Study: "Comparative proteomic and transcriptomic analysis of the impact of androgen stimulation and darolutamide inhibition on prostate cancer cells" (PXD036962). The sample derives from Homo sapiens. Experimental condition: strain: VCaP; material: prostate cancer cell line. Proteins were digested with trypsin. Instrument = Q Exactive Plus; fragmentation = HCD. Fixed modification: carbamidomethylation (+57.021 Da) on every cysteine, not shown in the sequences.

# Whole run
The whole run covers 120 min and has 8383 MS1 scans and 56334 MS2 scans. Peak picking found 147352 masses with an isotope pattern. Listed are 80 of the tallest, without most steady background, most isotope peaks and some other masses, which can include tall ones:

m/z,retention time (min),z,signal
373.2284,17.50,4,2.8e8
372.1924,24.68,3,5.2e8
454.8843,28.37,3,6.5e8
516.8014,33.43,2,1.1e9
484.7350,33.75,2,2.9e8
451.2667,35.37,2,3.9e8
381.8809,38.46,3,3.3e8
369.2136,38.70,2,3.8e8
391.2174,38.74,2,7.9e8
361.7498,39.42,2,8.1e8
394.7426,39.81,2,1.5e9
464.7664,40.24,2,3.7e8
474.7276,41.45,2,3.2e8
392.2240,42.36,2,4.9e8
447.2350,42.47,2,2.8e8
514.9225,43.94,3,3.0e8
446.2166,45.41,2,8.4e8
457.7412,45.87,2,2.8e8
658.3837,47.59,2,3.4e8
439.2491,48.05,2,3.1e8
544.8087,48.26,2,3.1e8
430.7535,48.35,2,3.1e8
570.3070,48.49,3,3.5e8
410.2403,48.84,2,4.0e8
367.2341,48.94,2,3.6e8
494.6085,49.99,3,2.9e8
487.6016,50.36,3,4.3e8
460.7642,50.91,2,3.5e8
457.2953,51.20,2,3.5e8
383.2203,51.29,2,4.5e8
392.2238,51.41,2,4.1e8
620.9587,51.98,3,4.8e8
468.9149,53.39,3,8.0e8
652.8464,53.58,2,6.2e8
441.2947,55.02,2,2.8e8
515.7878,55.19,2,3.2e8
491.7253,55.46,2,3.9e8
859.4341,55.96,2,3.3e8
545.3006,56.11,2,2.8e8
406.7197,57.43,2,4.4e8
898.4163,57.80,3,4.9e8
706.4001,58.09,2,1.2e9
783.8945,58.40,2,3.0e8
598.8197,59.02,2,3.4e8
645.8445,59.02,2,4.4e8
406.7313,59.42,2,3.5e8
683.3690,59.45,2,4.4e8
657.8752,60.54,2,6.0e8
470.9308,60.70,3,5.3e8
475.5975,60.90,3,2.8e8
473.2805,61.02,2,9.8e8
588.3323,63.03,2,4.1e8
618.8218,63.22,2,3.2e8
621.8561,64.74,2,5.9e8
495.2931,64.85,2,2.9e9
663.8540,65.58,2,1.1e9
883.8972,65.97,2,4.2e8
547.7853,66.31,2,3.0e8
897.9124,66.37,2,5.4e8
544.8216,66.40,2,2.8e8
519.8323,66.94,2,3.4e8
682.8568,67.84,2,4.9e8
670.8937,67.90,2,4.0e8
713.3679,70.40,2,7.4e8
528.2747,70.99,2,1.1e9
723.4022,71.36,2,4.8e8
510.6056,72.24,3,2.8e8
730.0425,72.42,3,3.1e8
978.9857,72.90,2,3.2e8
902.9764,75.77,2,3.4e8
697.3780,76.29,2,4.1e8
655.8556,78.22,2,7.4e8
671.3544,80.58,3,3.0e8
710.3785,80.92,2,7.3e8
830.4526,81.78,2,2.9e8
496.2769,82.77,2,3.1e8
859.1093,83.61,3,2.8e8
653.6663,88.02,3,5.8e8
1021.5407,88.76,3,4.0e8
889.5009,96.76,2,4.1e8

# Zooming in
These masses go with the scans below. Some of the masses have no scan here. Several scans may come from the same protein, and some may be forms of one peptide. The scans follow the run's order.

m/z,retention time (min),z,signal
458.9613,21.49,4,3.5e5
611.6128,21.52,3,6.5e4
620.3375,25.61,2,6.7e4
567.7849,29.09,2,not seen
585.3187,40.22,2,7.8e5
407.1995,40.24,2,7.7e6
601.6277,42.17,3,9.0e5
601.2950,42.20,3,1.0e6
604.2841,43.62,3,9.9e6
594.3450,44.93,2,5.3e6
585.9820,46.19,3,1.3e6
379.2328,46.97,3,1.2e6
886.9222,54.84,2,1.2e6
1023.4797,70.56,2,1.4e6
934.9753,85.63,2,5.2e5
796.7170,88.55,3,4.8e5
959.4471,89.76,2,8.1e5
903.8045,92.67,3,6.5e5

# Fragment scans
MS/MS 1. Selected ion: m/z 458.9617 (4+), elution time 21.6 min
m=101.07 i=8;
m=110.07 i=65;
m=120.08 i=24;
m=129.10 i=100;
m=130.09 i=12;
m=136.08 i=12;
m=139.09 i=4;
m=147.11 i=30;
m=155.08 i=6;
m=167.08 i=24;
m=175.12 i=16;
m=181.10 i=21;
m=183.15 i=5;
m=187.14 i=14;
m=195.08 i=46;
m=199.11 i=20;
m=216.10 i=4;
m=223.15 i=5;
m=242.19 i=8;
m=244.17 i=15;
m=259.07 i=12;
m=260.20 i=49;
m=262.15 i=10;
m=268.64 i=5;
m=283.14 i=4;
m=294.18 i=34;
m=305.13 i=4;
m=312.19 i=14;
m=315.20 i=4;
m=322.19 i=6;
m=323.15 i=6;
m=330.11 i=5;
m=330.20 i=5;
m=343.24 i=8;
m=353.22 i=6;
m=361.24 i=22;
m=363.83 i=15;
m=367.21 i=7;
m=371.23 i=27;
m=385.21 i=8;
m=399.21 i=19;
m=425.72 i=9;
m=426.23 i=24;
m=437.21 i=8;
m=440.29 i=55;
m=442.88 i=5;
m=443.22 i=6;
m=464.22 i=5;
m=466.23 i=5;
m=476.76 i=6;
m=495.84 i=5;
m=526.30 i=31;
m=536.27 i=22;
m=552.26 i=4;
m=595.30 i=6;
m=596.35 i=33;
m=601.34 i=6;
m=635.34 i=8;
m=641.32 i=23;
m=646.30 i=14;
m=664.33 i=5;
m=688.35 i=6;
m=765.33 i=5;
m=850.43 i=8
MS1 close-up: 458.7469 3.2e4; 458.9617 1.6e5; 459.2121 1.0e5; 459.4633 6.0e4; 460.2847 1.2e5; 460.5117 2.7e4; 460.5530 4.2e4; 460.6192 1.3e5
Top candidate: [-17.0265]-QM[+15.9949]ALHANM[+15.9949]ASQVHHSR
Assignment confidence: confident
Competing matches: nothing close
Source protein: Tuberin (TSC2, P49815)
Annotation:
H immonium	110.07
b2-CH4SO	195.08
y4	536.27
y3	399.21
y1	175.12
b2	259.07
y2	262.15
y7 2+	425.72
y5	635.34
Q immonium	101.07
y7	850.43
b3	330.11
y12 3+	464.22
b7	765.33
y4 2+	268.64

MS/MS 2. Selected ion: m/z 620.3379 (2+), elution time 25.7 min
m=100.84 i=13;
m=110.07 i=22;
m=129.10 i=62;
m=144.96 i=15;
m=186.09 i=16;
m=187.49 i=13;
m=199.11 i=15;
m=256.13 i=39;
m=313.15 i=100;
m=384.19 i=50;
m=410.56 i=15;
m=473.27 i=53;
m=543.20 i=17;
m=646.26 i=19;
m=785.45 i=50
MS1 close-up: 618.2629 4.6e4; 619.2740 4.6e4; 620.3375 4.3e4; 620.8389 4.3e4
Top candidate: [+27.9949]-VAGGAAPSKPASAK
Assignment confidence: tentative
Competing matches: nothing close
Source protein: Nucleolar and coiled-body phosphoprotein 1 (NOLC1, Q14978), if the peptide is right
Annotation:
b4	313.15
y1-H2O	129.10
y5	473.27
b5	384.19
y8	785.45
b3	256.13
int(AGG)	186.09
b2	199.11

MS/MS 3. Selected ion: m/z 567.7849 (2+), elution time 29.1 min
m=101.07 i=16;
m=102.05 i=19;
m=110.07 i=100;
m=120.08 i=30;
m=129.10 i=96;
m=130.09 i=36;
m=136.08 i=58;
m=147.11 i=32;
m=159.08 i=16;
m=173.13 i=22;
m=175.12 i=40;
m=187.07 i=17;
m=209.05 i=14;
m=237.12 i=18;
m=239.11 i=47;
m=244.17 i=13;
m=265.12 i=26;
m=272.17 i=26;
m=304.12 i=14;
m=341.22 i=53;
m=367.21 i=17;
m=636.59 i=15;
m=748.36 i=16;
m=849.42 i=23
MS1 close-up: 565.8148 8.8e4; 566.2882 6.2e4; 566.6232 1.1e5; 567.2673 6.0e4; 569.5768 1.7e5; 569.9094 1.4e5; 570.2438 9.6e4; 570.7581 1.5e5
Top candidate: unidentified

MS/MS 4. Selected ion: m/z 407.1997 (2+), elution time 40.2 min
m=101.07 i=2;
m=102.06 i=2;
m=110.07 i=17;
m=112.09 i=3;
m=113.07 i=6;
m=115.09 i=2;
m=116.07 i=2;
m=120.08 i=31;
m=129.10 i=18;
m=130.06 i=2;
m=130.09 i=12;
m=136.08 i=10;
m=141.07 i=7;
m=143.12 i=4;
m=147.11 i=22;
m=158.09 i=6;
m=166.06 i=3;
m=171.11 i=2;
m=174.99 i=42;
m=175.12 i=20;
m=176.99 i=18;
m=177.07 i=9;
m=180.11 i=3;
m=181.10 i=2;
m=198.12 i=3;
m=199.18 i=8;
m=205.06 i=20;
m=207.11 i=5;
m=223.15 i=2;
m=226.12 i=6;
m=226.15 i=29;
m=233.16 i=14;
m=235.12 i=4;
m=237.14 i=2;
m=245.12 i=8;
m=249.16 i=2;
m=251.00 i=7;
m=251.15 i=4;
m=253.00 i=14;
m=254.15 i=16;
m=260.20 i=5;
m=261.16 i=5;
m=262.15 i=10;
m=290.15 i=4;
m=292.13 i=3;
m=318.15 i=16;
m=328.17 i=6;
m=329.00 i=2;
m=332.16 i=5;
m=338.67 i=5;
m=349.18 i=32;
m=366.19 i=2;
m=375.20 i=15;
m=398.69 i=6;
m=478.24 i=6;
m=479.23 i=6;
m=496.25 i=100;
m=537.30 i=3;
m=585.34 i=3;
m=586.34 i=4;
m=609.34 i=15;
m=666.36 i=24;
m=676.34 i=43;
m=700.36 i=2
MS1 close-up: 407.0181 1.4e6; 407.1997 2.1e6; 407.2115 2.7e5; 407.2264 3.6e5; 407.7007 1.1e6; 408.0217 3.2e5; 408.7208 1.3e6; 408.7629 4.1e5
Top candidate: M[+15.9949]GIFSSR
Assignment confidence: confident
Competing matches: nothing close
Source protein: Dolichyl-phosphate beta-glucosyltransferase (ALG5, Q9Y673)
Annotation:
y4	496.25
y3	349.18
F immonium	120.08
y6	666.36
y1	175.12
b2	205.06
b3-CH4SO	254.15
b3	318.15
y5	609.34
precursor-CH4SO 2+	375.20
int(IF-CO)	233.16
y2	262.15
a2	177.07
y2-NH3	245.12
b2-CH4SO	141.07
y4-NH3	479.23
y1-NH3	158.09
precursor-NH3 2+	398.69
y4-H2O	478.24
int(IF)	261.16
y3-NH3	332.16
a3	290.15
int(GI-CO)	143.12
R-NH3 immonium	112.09
int(GI)	171.11

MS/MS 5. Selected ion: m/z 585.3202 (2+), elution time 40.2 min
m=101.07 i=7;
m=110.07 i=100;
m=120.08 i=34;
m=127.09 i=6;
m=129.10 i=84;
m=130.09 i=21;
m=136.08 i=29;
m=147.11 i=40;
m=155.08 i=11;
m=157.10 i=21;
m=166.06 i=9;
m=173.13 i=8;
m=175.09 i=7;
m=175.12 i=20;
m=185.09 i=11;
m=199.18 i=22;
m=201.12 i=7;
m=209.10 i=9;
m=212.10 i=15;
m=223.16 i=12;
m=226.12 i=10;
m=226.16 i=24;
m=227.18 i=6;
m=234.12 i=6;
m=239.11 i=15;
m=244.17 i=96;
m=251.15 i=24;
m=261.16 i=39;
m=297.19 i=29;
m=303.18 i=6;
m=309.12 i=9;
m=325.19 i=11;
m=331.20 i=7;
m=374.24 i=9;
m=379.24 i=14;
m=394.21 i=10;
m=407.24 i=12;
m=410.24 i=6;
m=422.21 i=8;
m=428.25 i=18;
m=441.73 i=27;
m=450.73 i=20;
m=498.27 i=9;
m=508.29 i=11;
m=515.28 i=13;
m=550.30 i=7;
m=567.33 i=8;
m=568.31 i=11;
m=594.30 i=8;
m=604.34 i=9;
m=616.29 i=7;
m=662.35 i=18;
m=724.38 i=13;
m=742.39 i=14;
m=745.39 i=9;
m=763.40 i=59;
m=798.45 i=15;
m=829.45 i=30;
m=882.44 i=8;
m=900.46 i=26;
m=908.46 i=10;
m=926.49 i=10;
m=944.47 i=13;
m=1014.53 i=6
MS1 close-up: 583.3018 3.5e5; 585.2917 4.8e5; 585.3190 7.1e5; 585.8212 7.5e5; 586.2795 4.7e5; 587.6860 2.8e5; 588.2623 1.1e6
Top candidate: GVLHTFSPSPK
Assignment confidence: confident
Competing matches: nothing close
Source protein: Transcriptional repressor p66-alpha (GATAD2A, Q86YP4)
Annotation:
H immonium	110.07
y2	244.17
a2	129.10
y7	763.40
y1	147.11
F immonium	120.08
y8-H2O 2+	441.73
y8	900.46
y2-H2O	226.16
int(LH)	251.15
y1-NH3	130.09
b2	157.10
y8 2+	450.73
y6	662.35
y4	428.25
int(HT)	239.11
b7	742.39
a4	379.24
y5	515.28
b7-H2O	724.38
int(LH-CO)	223.16
b4	407.24
int(SP)	185.09
b5	508.29
b9-H2O	908.46
y7-H2O	745.39
y9-H2O 2+	498.27
y8-H2O	882.44
y3	331.20
y4-H2O	410.24

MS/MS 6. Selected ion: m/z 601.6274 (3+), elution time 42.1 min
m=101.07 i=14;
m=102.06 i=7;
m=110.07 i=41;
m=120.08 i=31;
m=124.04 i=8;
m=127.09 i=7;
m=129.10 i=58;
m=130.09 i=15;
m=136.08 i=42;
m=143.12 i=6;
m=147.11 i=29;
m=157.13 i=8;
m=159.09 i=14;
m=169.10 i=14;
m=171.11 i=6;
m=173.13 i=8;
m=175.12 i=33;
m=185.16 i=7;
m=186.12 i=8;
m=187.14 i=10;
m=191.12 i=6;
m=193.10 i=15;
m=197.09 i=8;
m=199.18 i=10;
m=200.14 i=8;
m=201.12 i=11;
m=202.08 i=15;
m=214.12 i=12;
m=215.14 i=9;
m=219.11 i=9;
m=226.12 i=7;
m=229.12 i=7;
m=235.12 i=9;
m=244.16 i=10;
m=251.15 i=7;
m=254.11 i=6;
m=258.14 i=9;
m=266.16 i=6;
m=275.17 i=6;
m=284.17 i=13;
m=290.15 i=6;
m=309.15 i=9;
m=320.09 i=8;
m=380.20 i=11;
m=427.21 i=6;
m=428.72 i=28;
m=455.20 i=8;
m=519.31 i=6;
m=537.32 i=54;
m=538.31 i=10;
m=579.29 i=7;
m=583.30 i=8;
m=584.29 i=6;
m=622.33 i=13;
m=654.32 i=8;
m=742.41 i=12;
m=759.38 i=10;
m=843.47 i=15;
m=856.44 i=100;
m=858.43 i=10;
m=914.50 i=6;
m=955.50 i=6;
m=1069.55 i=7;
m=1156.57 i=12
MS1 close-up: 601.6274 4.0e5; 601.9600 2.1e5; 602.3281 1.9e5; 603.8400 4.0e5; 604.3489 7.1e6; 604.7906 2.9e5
Top candidate: VNGM[+15.9949]DISNVPHNYAVR picked at isotope +1
Assignment confidence: confident
Competing matches: nothing close
Source protein: E3 ubiquitin-protein ligase LNX (LNX1, Q8TBB1)
Annotation:
y7	856.44
Y immonium	136.08
H immonium	110.07
y1	175.12
y7 2+	428.72
y5	622.33
y10	1156.57
b2	214.12
y6 2+	380.20
y6	759.38
int(GM[+15.9949]D)	320.09
b2-NH3	197.09
a2	186.12
y9	1069.55
y8	955.50
b3-NH3	254.11

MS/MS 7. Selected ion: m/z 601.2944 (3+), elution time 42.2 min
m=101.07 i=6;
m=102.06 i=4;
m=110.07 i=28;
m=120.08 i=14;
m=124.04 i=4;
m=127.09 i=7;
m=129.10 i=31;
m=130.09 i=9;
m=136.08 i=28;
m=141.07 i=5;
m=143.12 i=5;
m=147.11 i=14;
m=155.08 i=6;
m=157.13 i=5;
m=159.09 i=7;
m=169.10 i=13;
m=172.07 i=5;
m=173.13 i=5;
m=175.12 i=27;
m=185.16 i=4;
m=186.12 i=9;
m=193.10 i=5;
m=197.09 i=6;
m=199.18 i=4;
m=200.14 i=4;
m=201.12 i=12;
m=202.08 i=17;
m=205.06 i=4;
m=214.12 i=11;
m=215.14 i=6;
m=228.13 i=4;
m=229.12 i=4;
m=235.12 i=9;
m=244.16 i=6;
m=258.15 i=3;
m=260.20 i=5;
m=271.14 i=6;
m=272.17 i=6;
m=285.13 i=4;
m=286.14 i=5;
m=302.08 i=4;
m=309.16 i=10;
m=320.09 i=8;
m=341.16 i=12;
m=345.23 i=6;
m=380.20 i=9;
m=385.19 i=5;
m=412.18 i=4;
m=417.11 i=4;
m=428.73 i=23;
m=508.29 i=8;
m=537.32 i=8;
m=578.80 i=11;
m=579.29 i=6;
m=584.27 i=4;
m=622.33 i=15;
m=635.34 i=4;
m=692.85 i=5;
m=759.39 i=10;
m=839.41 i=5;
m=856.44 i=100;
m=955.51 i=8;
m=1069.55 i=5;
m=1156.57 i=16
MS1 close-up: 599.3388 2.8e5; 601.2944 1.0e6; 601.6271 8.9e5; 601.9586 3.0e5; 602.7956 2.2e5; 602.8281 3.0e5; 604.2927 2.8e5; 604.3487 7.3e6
Top candidate: VNGM[+15.9949]DISNVPHNYAVR
Assignment confidence: confident
Competing matches: nothing close
Source protein: E3 ubiquitin-protein ligase LNX (LNX1, Q8TBB1)
Annotation:
y7	856.44
Y immonium	136.08
H immonium	110.07
y1	175.12
y7 2+	428.73
int(SN)	202.08
y10	1156.57
y5	622.33
int(IS)	201.12
y10 2+	578.80
b2	214.12
y6	759.39
int(PH)	235.12
y6 2+	380.20
a2	186.12
y8	955.51
y4	508.29
int(GM[+15.9949]D)	320.09
b3	271.14
b2-NH3	197.09
y3	345.23
y9	1069.55
y7-NH3	839.41
y12 2+	692.85
int(NG)	172.07
int(IS-CO)	173.13
int(GM[+15.9949])	205.06
int(DI)	229.12
y11 2+	635.34

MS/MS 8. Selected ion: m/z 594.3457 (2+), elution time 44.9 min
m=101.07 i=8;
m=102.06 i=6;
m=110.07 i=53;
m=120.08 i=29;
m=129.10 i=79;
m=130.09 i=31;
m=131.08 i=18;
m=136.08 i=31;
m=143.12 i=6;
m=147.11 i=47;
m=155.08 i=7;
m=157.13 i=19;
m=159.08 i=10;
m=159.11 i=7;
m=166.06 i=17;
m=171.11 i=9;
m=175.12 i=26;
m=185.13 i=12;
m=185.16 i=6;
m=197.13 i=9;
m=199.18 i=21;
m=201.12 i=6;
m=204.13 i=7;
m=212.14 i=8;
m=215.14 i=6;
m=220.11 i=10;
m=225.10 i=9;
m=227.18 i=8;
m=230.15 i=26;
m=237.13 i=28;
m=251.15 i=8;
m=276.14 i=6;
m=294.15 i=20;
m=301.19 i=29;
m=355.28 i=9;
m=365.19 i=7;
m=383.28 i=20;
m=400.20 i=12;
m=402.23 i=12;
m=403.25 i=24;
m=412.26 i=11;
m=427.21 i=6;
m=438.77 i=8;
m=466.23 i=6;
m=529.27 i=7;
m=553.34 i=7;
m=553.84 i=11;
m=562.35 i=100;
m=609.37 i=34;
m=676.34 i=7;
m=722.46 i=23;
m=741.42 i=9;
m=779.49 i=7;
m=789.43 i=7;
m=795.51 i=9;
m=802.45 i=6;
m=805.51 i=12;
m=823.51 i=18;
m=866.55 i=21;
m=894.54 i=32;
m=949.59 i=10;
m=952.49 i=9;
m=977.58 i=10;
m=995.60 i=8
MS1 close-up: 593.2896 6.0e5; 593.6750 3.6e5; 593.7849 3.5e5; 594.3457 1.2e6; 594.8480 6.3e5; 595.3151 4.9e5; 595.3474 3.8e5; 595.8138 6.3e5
Top candidate: RIIPEITAM[+15.9949]K
Assignment confidence: confident
Competing matches: nothing close
Source protein: DNA topoisomerase 2-beta (TOP2B, Q02880)
Annotation:
precursor-CH4SO 2+	562.35
y1-H2O	129.10
y1	147.11
b5	609.37
b8	894.54
y1-NH3	130.09
y3-CH4SO	301.19
y2-CH4SO	230.15
b7-H2O 2+	403.25
b6	722.46
a8	866.55
b3	383.28
y2	294.15
b7	823.51
y4-CH4SO	402.23
b7 2+	412.26
b9-CH4SO	977.58
a3	355.28
a7	795.51
y7-CH4SO	741.42
b8-H2O 2+	438.77
y3	365.19
E immonium	102.06
y4	466.23
y2-H2O	276.14

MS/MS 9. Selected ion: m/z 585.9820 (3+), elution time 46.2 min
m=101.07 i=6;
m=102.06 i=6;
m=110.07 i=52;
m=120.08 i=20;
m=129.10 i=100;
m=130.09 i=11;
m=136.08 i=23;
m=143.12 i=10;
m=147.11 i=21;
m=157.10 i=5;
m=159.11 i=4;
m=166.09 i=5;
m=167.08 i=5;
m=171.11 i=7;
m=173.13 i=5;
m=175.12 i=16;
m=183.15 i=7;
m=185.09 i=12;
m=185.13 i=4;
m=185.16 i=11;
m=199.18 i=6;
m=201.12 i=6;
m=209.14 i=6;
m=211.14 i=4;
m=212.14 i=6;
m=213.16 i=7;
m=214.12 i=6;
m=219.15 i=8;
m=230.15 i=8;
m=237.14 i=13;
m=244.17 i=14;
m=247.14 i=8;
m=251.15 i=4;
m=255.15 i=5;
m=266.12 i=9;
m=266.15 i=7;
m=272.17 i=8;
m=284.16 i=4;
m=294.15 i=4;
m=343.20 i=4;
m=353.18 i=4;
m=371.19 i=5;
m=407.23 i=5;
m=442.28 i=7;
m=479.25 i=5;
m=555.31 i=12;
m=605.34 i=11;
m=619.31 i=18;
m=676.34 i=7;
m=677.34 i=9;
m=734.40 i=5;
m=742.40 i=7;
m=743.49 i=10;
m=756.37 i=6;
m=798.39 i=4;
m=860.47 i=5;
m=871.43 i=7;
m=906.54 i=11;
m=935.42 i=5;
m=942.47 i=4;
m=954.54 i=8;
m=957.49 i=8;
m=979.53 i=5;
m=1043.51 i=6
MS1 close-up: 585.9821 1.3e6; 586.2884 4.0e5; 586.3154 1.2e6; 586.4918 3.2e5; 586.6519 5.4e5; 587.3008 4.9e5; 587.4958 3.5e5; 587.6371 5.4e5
Top candidate: KTPSVSLTSVHPDLM[+15.9949]K
Assignment confidence: confident
Competing matches: nothing close
Source protein: Vacuolar fusion protein CCZ1 homolog (CCZ1, P86791)
Annotation:
y1-H2O	129.10
H immonium	110.07
y1	147.11
y5	619.31
y5-CH4SO	555.31
y1-NH3	130.09
b2	230.15
int(PSV-H2O)	266.15
y9	1043.51
b2-H2O	212.14
y6	756.37
int(PSVS)	371.19
y3	407.23
y9-CH4SO	979.53
y2	294.15
int(PSV)	284.16
y8	942.47

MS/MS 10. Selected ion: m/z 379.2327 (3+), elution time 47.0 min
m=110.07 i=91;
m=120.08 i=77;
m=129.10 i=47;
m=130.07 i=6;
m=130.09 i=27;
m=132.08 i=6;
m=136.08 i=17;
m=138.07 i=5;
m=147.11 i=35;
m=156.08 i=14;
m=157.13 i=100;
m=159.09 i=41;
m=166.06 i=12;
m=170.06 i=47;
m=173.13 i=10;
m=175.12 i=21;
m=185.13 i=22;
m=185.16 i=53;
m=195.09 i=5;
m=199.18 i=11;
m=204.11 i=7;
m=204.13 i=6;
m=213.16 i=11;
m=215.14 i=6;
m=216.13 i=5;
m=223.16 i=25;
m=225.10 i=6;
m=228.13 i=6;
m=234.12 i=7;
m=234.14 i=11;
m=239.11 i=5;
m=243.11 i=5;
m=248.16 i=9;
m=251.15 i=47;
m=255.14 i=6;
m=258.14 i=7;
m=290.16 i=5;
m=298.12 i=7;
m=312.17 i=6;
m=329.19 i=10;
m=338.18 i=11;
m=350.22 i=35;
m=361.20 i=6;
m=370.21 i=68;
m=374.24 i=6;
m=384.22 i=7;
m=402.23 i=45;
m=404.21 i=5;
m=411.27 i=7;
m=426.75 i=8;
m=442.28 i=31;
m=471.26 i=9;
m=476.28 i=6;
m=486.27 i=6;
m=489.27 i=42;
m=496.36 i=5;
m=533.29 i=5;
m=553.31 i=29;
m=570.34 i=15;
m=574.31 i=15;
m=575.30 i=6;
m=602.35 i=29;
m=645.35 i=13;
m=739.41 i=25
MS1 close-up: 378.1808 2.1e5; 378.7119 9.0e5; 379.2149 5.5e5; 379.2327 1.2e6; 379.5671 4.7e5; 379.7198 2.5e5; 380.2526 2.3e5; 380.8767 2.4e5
Top candidate: AIVIHISPGTK
Assignment confidence: confident
Competing matches: nothing close
Source protein: Interferon alpha/beta receptor 1 (IFNAR1, P17181)
Annotation:
a2	157.13
H immonium	110.07
y7 2+	370.21
int(IV-CO)	185.16
y1-H2O	129.10
int(IH)	251.15
y4	402.23
y5	489.27
int(VIH)	350.22
y1	147.11
y6	602.35
y1-NH3	130.09
int(IH-CO)	223.16
y7	739.41
b2	185.13
int(IV)	213.16
int(HIS)	338.18
y5-H2O	471.26
y2	248.16
y8 2+	426.75
y4-H2O	384.22
y7-H2O 2+	361.20
y9 2+	476.28

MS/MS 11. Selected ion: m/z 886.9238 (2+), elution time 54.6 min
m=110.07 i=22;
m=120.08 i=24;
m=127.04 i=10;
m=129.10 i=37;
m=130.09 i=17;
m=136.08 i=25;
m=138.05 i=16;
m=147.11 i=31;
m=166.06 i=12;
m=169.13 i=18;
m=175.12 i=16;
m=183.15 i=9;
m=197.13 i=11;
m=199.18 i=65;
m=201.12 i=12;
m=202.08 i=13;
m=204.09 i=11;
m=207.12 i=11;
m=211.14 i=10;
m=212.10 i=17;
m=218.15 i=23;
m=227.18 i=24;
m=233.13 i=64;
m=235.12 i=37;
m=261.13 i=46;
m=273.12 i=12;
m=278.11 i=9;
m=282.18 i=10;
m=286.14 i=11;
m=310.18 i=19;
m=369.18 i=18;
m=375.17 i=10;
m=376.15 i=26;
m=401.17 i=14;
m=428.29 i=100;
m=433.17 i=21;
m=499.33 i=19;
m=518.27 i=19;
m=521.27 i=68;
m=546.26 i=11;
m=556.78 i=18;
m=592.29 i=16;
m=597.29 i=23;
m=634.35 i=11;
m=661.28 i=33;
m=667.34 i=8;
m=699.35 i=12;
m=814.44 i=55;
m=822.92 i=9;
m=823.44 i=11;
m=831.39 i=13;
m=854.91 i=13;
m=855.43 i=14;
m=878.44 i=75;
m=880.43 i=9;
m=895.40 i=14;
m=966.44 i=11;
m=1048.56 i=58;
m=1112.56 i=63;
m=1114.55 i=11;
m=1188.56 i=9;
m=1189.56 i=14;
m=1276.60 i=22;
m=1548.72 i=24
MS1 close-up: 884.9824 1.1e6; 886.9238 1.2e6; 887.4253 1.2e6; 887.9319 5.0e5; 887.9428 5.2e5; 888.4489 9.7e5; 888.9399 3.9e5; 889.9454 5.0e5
Top candidate: M[+15.9949]LDGLDPHPM[+15.9949]LPNYK
Assignment confidence: confident
Competing matches: nothing close
Source protein: DNA topoisomerase 2-beta (TOP2B, Q02880)
Annotation:
y7	878.44
y4	521.27
a2	233.13
y9	1112.56
y9-CH4SO	1048.56
y7-CH4SO	814.44
b2	261.13
y1-H2O	129.10
b6	661.28
y1	147.11
b3	376.15
Y immonium	136.08
b6-CH4SO	597.29
H immonium	110.07
b4	433.17
y2	310.18
y9 2+	556.78
b4-CH4SO	369.18
y1-NH3	130.09
int(PHPM[+15.9949]L)	592.29
b8	895.40
int(DGLD)	401.17
y12 2+	699.35
y5	634.35
b2-CH4SO	197.13
int(LDG)	286.14
b5	546.26
int(PNY)	375.17

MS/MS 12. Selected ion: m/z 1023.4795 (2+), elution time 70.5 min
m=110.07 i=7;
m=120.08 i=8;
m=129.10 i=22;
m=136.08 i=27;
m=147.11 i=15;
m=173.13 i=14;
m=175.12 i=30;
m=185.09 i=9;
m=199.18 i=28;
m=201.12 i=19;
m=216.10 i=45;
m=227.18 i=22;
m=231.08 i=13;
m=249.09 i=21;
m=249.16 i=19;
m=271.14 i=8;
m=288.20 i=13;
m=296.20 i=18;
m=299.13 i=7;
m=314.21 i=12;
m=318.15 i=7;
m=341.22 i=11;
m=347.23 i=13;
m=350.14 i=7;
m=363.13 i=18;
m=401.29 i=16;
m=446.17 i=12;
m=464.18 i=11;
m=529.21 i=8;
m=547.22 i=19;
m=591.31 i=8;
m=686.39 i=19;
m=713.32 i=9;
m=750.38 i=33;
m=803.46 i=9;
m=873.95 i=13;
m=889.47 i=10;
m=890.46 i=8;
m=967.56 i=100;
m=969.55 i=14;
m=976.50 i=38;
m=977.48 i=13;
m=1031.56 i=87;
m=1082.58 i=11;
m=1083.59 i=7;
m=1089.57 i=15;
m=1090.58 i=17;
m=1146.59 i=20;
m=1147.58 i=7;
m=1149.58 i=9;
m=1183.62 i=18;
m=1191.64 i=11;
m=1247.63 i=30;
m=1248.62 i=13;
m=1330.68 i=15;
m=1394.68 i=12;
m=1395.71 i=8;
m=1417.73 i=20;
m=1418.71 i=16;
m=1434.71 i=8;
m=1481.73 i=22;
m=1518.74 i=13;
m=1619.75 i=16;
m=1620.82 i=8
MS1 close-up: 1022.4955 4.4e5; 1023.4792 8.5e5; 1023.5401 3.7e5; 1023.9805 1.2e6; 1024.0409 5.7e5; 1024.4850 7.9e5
Top candidate: SQM[+15.9949]TTSFTDPAISM[+15.9949]DLLR
Assignment confidence: confident
Competing matches: nothing close
Source protein: Deoxynucleotidyltransferase terminal-interacting protein 1 (DNTTIP1, Q9H147)
Annotation:
y9-CH4SO	967.56
y9	1031.56
b2	216.10
y6	750.38
y1	175.12
y11	1247.63
y13	1481.73
y13-CH4SO	1417.73
y10	1146.59
b5-H2O	547.22
b3	363.13
y3	401.29
y2	288.20
b4-H2O	446.17
b4	464.18
F immonium	120.08
int(M[+15.9949]TT)	350.14
b3-CH4SO	299.13

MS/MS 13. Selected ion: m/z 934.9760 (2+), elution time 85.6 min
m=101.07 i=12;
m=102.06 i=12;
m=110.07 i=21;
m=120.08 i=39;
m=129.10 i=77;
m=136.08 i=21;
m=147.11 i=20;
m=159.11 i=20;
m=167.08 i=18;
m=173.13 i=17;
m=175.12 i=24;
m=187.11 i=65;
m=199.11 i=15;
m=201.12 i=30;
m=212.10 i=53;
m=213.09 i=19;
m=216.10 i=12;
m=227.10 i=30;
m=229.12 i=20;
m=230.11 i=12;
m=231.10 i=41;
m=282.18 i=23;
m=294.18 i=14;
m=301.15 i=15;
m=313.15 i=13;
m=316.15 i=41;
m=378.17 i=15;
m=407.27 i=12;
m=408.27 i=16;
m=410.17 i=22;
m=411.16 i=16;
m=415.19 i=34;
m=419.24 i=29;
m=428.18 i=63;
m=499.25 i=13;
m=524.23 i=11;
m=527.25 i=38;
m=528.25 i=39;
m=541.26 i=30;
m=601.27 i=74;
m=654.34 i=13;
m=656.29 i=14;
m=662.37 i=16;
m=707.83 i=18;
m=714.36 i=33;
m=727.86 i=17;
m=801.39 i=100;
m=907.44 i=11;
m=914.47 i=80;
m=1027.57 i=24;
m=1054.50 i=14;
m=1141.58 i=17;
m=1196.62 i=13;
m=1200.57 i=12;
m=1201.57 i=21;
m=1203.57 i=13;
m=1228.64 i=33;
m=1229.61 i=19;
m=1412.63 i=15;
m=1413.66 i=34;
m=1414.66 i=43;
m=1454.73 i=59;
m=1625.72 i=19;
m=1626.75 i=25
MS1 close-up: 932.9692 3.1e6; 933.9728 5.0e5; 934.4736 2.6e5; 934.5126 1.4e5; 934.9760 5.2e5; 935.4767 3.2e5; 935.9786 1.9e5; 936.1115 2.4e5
Top candidate: VSIDPESNIISIWNN[-17.0265]GK
Assignment confidence: tentative
Competing matches: VSIDPESNIISIWN[-17.0265]NGK, doubtful
Source protein: DNA topoisomerase 2-beta (TOP2B, Q02880), if the peptide is right
Annotation under the best match:
y7	801.39
y8	914.47
y1-H2O	129.10
y5	601.27
b2	187.11
int(PESN)	428.18
b13	1454.73
int(SID)	316.15
y4	415.19
y11	1228.64
y6	714.36
int(PESNI)	541.26
y9	1027.57
b3-H2O	282.18
y1	147.11
a2	159.11
y13 2+	727.86
y10	1141.58
y3	301.15
int(PESNII)	654.34
E immonium	102.06

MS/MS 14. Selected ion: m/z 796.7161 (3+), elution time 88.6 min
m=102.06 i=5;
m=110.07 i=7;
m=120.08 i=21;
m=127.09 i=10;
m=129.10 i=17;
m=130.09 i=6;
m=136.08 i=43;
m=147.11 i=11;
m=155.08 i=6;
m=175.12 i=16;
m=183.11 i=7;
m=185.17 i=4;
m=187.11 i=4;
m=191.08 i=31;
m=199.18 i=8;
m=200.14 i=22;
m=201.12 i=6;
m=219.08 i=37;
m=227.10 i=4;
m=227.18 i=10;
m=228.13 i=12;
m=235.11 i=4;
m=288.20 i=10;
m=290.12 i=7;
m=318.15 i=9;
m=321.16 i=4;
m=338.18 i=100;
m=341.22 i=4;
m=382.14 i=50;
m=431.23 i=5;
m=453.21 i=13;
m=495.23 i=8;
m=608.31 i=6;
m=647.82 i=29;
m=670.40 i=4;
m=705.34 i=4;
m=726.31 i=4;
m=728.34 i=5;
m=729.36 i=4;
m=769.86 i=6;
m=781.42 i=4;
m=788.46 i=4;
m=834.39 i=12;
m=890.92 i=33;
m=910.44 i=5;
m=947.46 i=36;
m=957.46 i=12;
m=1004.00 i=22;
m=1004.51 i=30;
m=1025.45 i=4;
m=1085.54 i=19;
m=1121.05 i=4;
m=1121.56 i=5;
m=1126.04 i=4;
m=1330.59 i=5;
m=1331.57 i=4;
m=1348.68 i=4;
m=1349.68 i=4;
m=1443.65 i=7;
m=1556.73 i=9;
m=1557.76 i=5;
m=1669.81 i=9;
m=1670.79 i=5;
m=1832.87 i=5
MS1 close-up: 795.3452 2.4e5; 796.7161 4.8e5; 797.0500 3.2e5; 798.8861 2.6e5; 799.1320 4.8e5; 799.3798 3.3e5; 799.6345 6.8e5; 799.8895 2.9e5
Top candidate: M[+15.9949]AYLLIEEDIRDLAASDDYR
Assignment confidence: confident
Competing matches: nothing close
Source protein: Deoxynucleotidyltransferase terminal-interacting protein 1 (DNTTIP1, Q9H147)
Annotation:
y2	338.18
b3	382.14
Y immonium	136.08
b2	219.08
y16 2+	947.46
y15 2+	890.92
a2	191.08
y17 2+ iso1	1004.51
y11 2+	647.82
y17 2+	1004.00
y18 2+	1085.54
y1	175.12
y3	453.21
y14 2+	834.39
int(LL)	227.18
b3-CH4SO	318.15
b4	495.23
int(LL-CO)	199.18
b2-CH4SO	155.08
y13 2+	769.86
b5	608.31
y8	910.44
E immonium	102.06
b4-CH4SO	431.23
y2-NH3	321.16
y6	726.31
y9	1025.45
int(AY)	235.11
y12 2+	705.34
y19 2+	1121.05

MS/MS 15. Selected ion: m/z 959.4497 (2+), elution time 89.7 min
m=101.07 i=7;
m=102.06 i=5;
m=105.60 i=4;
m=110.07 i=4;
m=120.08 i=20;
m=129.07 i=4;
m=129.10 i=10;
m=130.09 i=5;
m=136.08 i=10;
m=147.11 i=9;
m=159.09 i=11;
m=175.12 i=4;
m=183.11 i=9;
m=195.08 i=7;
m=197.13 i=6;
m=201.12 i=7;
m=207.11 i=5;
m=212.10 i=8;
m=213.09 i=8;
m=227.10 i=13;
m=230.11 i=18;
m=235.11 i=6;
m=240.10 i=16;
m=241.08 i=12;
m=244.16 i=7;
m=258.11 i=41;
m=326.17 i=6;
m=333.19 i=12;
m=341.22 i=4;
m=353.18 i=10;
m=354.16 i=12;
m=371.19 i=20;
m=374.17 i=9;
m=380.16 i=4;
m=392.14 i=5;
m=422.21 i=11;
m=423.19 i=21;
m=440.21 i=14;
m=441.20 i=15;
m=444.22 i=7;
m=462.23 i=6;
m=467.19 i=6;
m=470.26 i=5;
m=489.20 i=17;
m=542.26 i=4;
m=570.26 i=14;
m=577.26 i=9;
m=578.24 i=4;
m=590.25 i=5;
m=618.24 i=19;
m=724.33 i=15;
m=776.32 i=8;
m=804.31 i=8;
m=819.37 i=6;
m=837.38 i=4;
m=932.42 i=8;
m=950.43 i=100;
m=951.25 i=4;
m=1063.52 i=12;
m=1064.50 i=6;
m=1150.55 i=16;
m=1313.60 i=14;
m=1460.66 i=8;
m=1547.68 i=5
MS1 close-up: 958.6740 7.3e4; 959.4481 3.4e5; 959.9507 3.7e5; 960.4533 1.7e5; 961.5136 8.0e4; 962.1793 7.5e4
Top candidate: QELSFYSIPEFDEWK
Assignment confidence: confident
Competing matches: nothing close
Source protein: DNA topoisomerase 2-beta (TOP2B, Q02880)
Annotation:
y7	950.43
b2	258.11
b3	371.19
F immonium	120.08
int(PEFDE)	618.24
a2	230.11
int(PEFD)	489.20
b2-H2O	240.10
y9	1150.55
y5	724.33
b4-NH3	441.20
y10	1313.60
b4-H2O	440.21
int(PE)	227.10
b2-NH3	241.08
b3-NH3	354.16
y2	333.19
y8	1063.52
W immonium	159.09
y1-H2O	129.10
Y immonium	136.08
b3-H2O	353.18
y4	577.26
y1	147.11
int(PEF)	374.17
int(LS-H2O)	183.11
y7-H2O	932.42
y3-H2O	444.22
int(LS)	201.12
a1	101.07
y3	462.23
int(SF)	235.11
y1-NH3	130.09
int(SF-CO)	207.11
E immonium	102.06
int(EFD)	392.14
b7-H2O	837.38

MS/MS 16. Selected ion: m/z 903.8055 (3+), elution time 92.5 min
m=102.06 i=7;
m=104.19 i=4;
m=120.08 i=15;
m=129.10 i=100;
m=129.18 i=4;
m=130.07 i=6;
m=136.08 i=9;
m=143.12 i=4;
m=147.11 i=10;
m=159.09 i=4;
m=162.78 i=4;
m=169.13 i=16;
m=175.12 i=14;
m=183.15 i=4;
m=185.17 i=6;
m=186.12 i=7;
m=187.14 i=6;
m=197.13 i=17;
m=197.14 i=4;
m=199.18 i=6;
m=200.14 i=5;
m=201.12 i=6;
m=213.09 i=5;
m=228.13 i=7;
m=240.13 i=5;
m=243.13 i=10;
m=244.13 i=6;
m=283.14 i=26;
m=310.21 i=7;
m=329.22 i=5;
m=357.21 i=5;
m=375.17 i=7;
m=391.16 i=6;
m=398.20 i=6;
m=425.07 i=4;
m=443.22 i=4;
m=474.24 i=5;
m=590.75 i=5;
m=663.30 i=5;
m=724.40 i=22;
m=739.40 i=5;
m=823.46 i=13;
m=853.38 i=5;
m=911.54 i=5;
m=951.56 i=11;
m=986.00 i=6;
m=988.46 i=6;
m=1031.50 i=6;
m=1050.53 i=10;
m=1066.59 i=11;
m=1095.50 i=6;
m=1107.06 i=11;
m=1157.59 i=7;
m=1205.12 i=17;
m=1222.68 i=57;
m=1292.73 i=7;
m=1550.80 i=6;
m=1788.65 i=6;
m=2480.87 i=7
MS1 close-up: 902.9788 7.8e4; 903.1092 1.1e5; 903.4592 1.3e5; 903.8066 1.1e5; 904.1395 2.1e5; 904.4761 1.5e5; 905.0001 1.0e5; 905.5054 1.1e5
Top candidate: DGKPVIEYQEEELLDKVYSSVLR
Assignment confidence: confident
Competing matches: nothing close
Source protein: Vacuolar fusion protein CCZ1 homolog (CCZ1, P86791)
Annotation:
b3-H2O	283.14
y6	724.40
y20 2+	1205.12
y1	175.12
y7	823.46
y8	951.56
y9	1066.59
y18 2+	1107.06
y17 2+	1050.53
Y immonium	136.08
y11	1292.73
E immonium	102.06
int(PVI)	310.21
b4	398.20
y16 2+	986.00
b7	739.40
b5-H2O 2+	240.13
int(LDK)	357.21
b8-NH3 2+	443.22

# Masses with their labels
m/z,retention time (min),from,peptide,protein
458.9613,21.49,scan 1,[-17.0265]-QM[+15.9949]ALHANM[+15.9949]ASQVHHSR,TSC2
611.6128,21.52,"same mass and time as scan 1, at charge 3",[-17.0265]-QM[+15.9949]ALHANM[+15.9949]ASQVHHSR,TSC2
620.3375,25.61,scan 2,[+27.9949]-VAGGAAPSKPASAK (only a guess),"NOLC1, if the peptide is right"
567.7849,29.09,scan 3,unknown,-
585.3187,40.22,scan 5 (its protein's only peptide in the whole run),GVLHTFSPSPK,GATAD2A (rests on one peptide)
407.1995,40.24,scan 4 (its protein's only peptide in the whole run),M[+15.9949]GIFSSR,ALG5 (rests on one peptide)
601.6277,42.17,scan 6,VNGM[+15.9949]DISNVPHNYAVR picked at isotope +1,LNX1
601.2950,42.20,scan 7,VNGM[+15.9949]DISNVPHNYAVR,LNX1
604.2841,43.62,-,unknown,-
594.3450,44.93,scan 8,RIIPEITAM[+15.9949]K,TOP2B
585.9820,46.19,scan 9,KTPSVSLTSVHPDLM[+15.9949]K,CCZ1
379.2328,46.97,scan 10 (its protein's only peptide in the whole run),AIVIHISPGTK,IFNAR1 (rests on one peptide)
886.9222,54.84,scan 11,M[+15.9949]LDGLDPHPM[+15.9949]LPNYK,TOP2B
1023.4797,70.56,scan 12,SQM[+15.9949]TTSFTDPAISM[+15.9949]DLLR,DNTTIP1
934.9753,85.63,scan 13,VSIDPESNIISIWNN[-17.0265]GK (uncertain),"TOP2B, if the peptide is right"
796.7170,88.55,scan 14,M[+15.9949]AYLLIEEDIRDLAASDDYR,DNTTIP1
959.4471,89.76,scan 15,QELSFYSIPEFDEWK,TOP2B
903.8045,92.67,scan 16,DGKPVIEYQEEELLDKVYSSVLR,CCZ1

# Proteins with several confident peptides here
- Scans 8, 11 and 15: 3 peptides of DNA topoisomerase 2-beta (TOP2B, Q02880). These scans cover residues 606-620, 900-914 and 1241-1250 of its 1626 residues. Scan 13 may belong here too.
- Scans 9 and 16: 2 peptides of Vacuolar fusion protein CCZ1 homolog (CCZ1, P86791). These scans cover residues 117-139 and 396-411 of its 482 residues.
- Scans 12 and 14: 2 peptides of Deoxynucleotidyltransferase terminal-interacting protein 1 (DNTTIP1, Q9H147). These scans cover residues 54-71 and 265-284 of its 329 residues.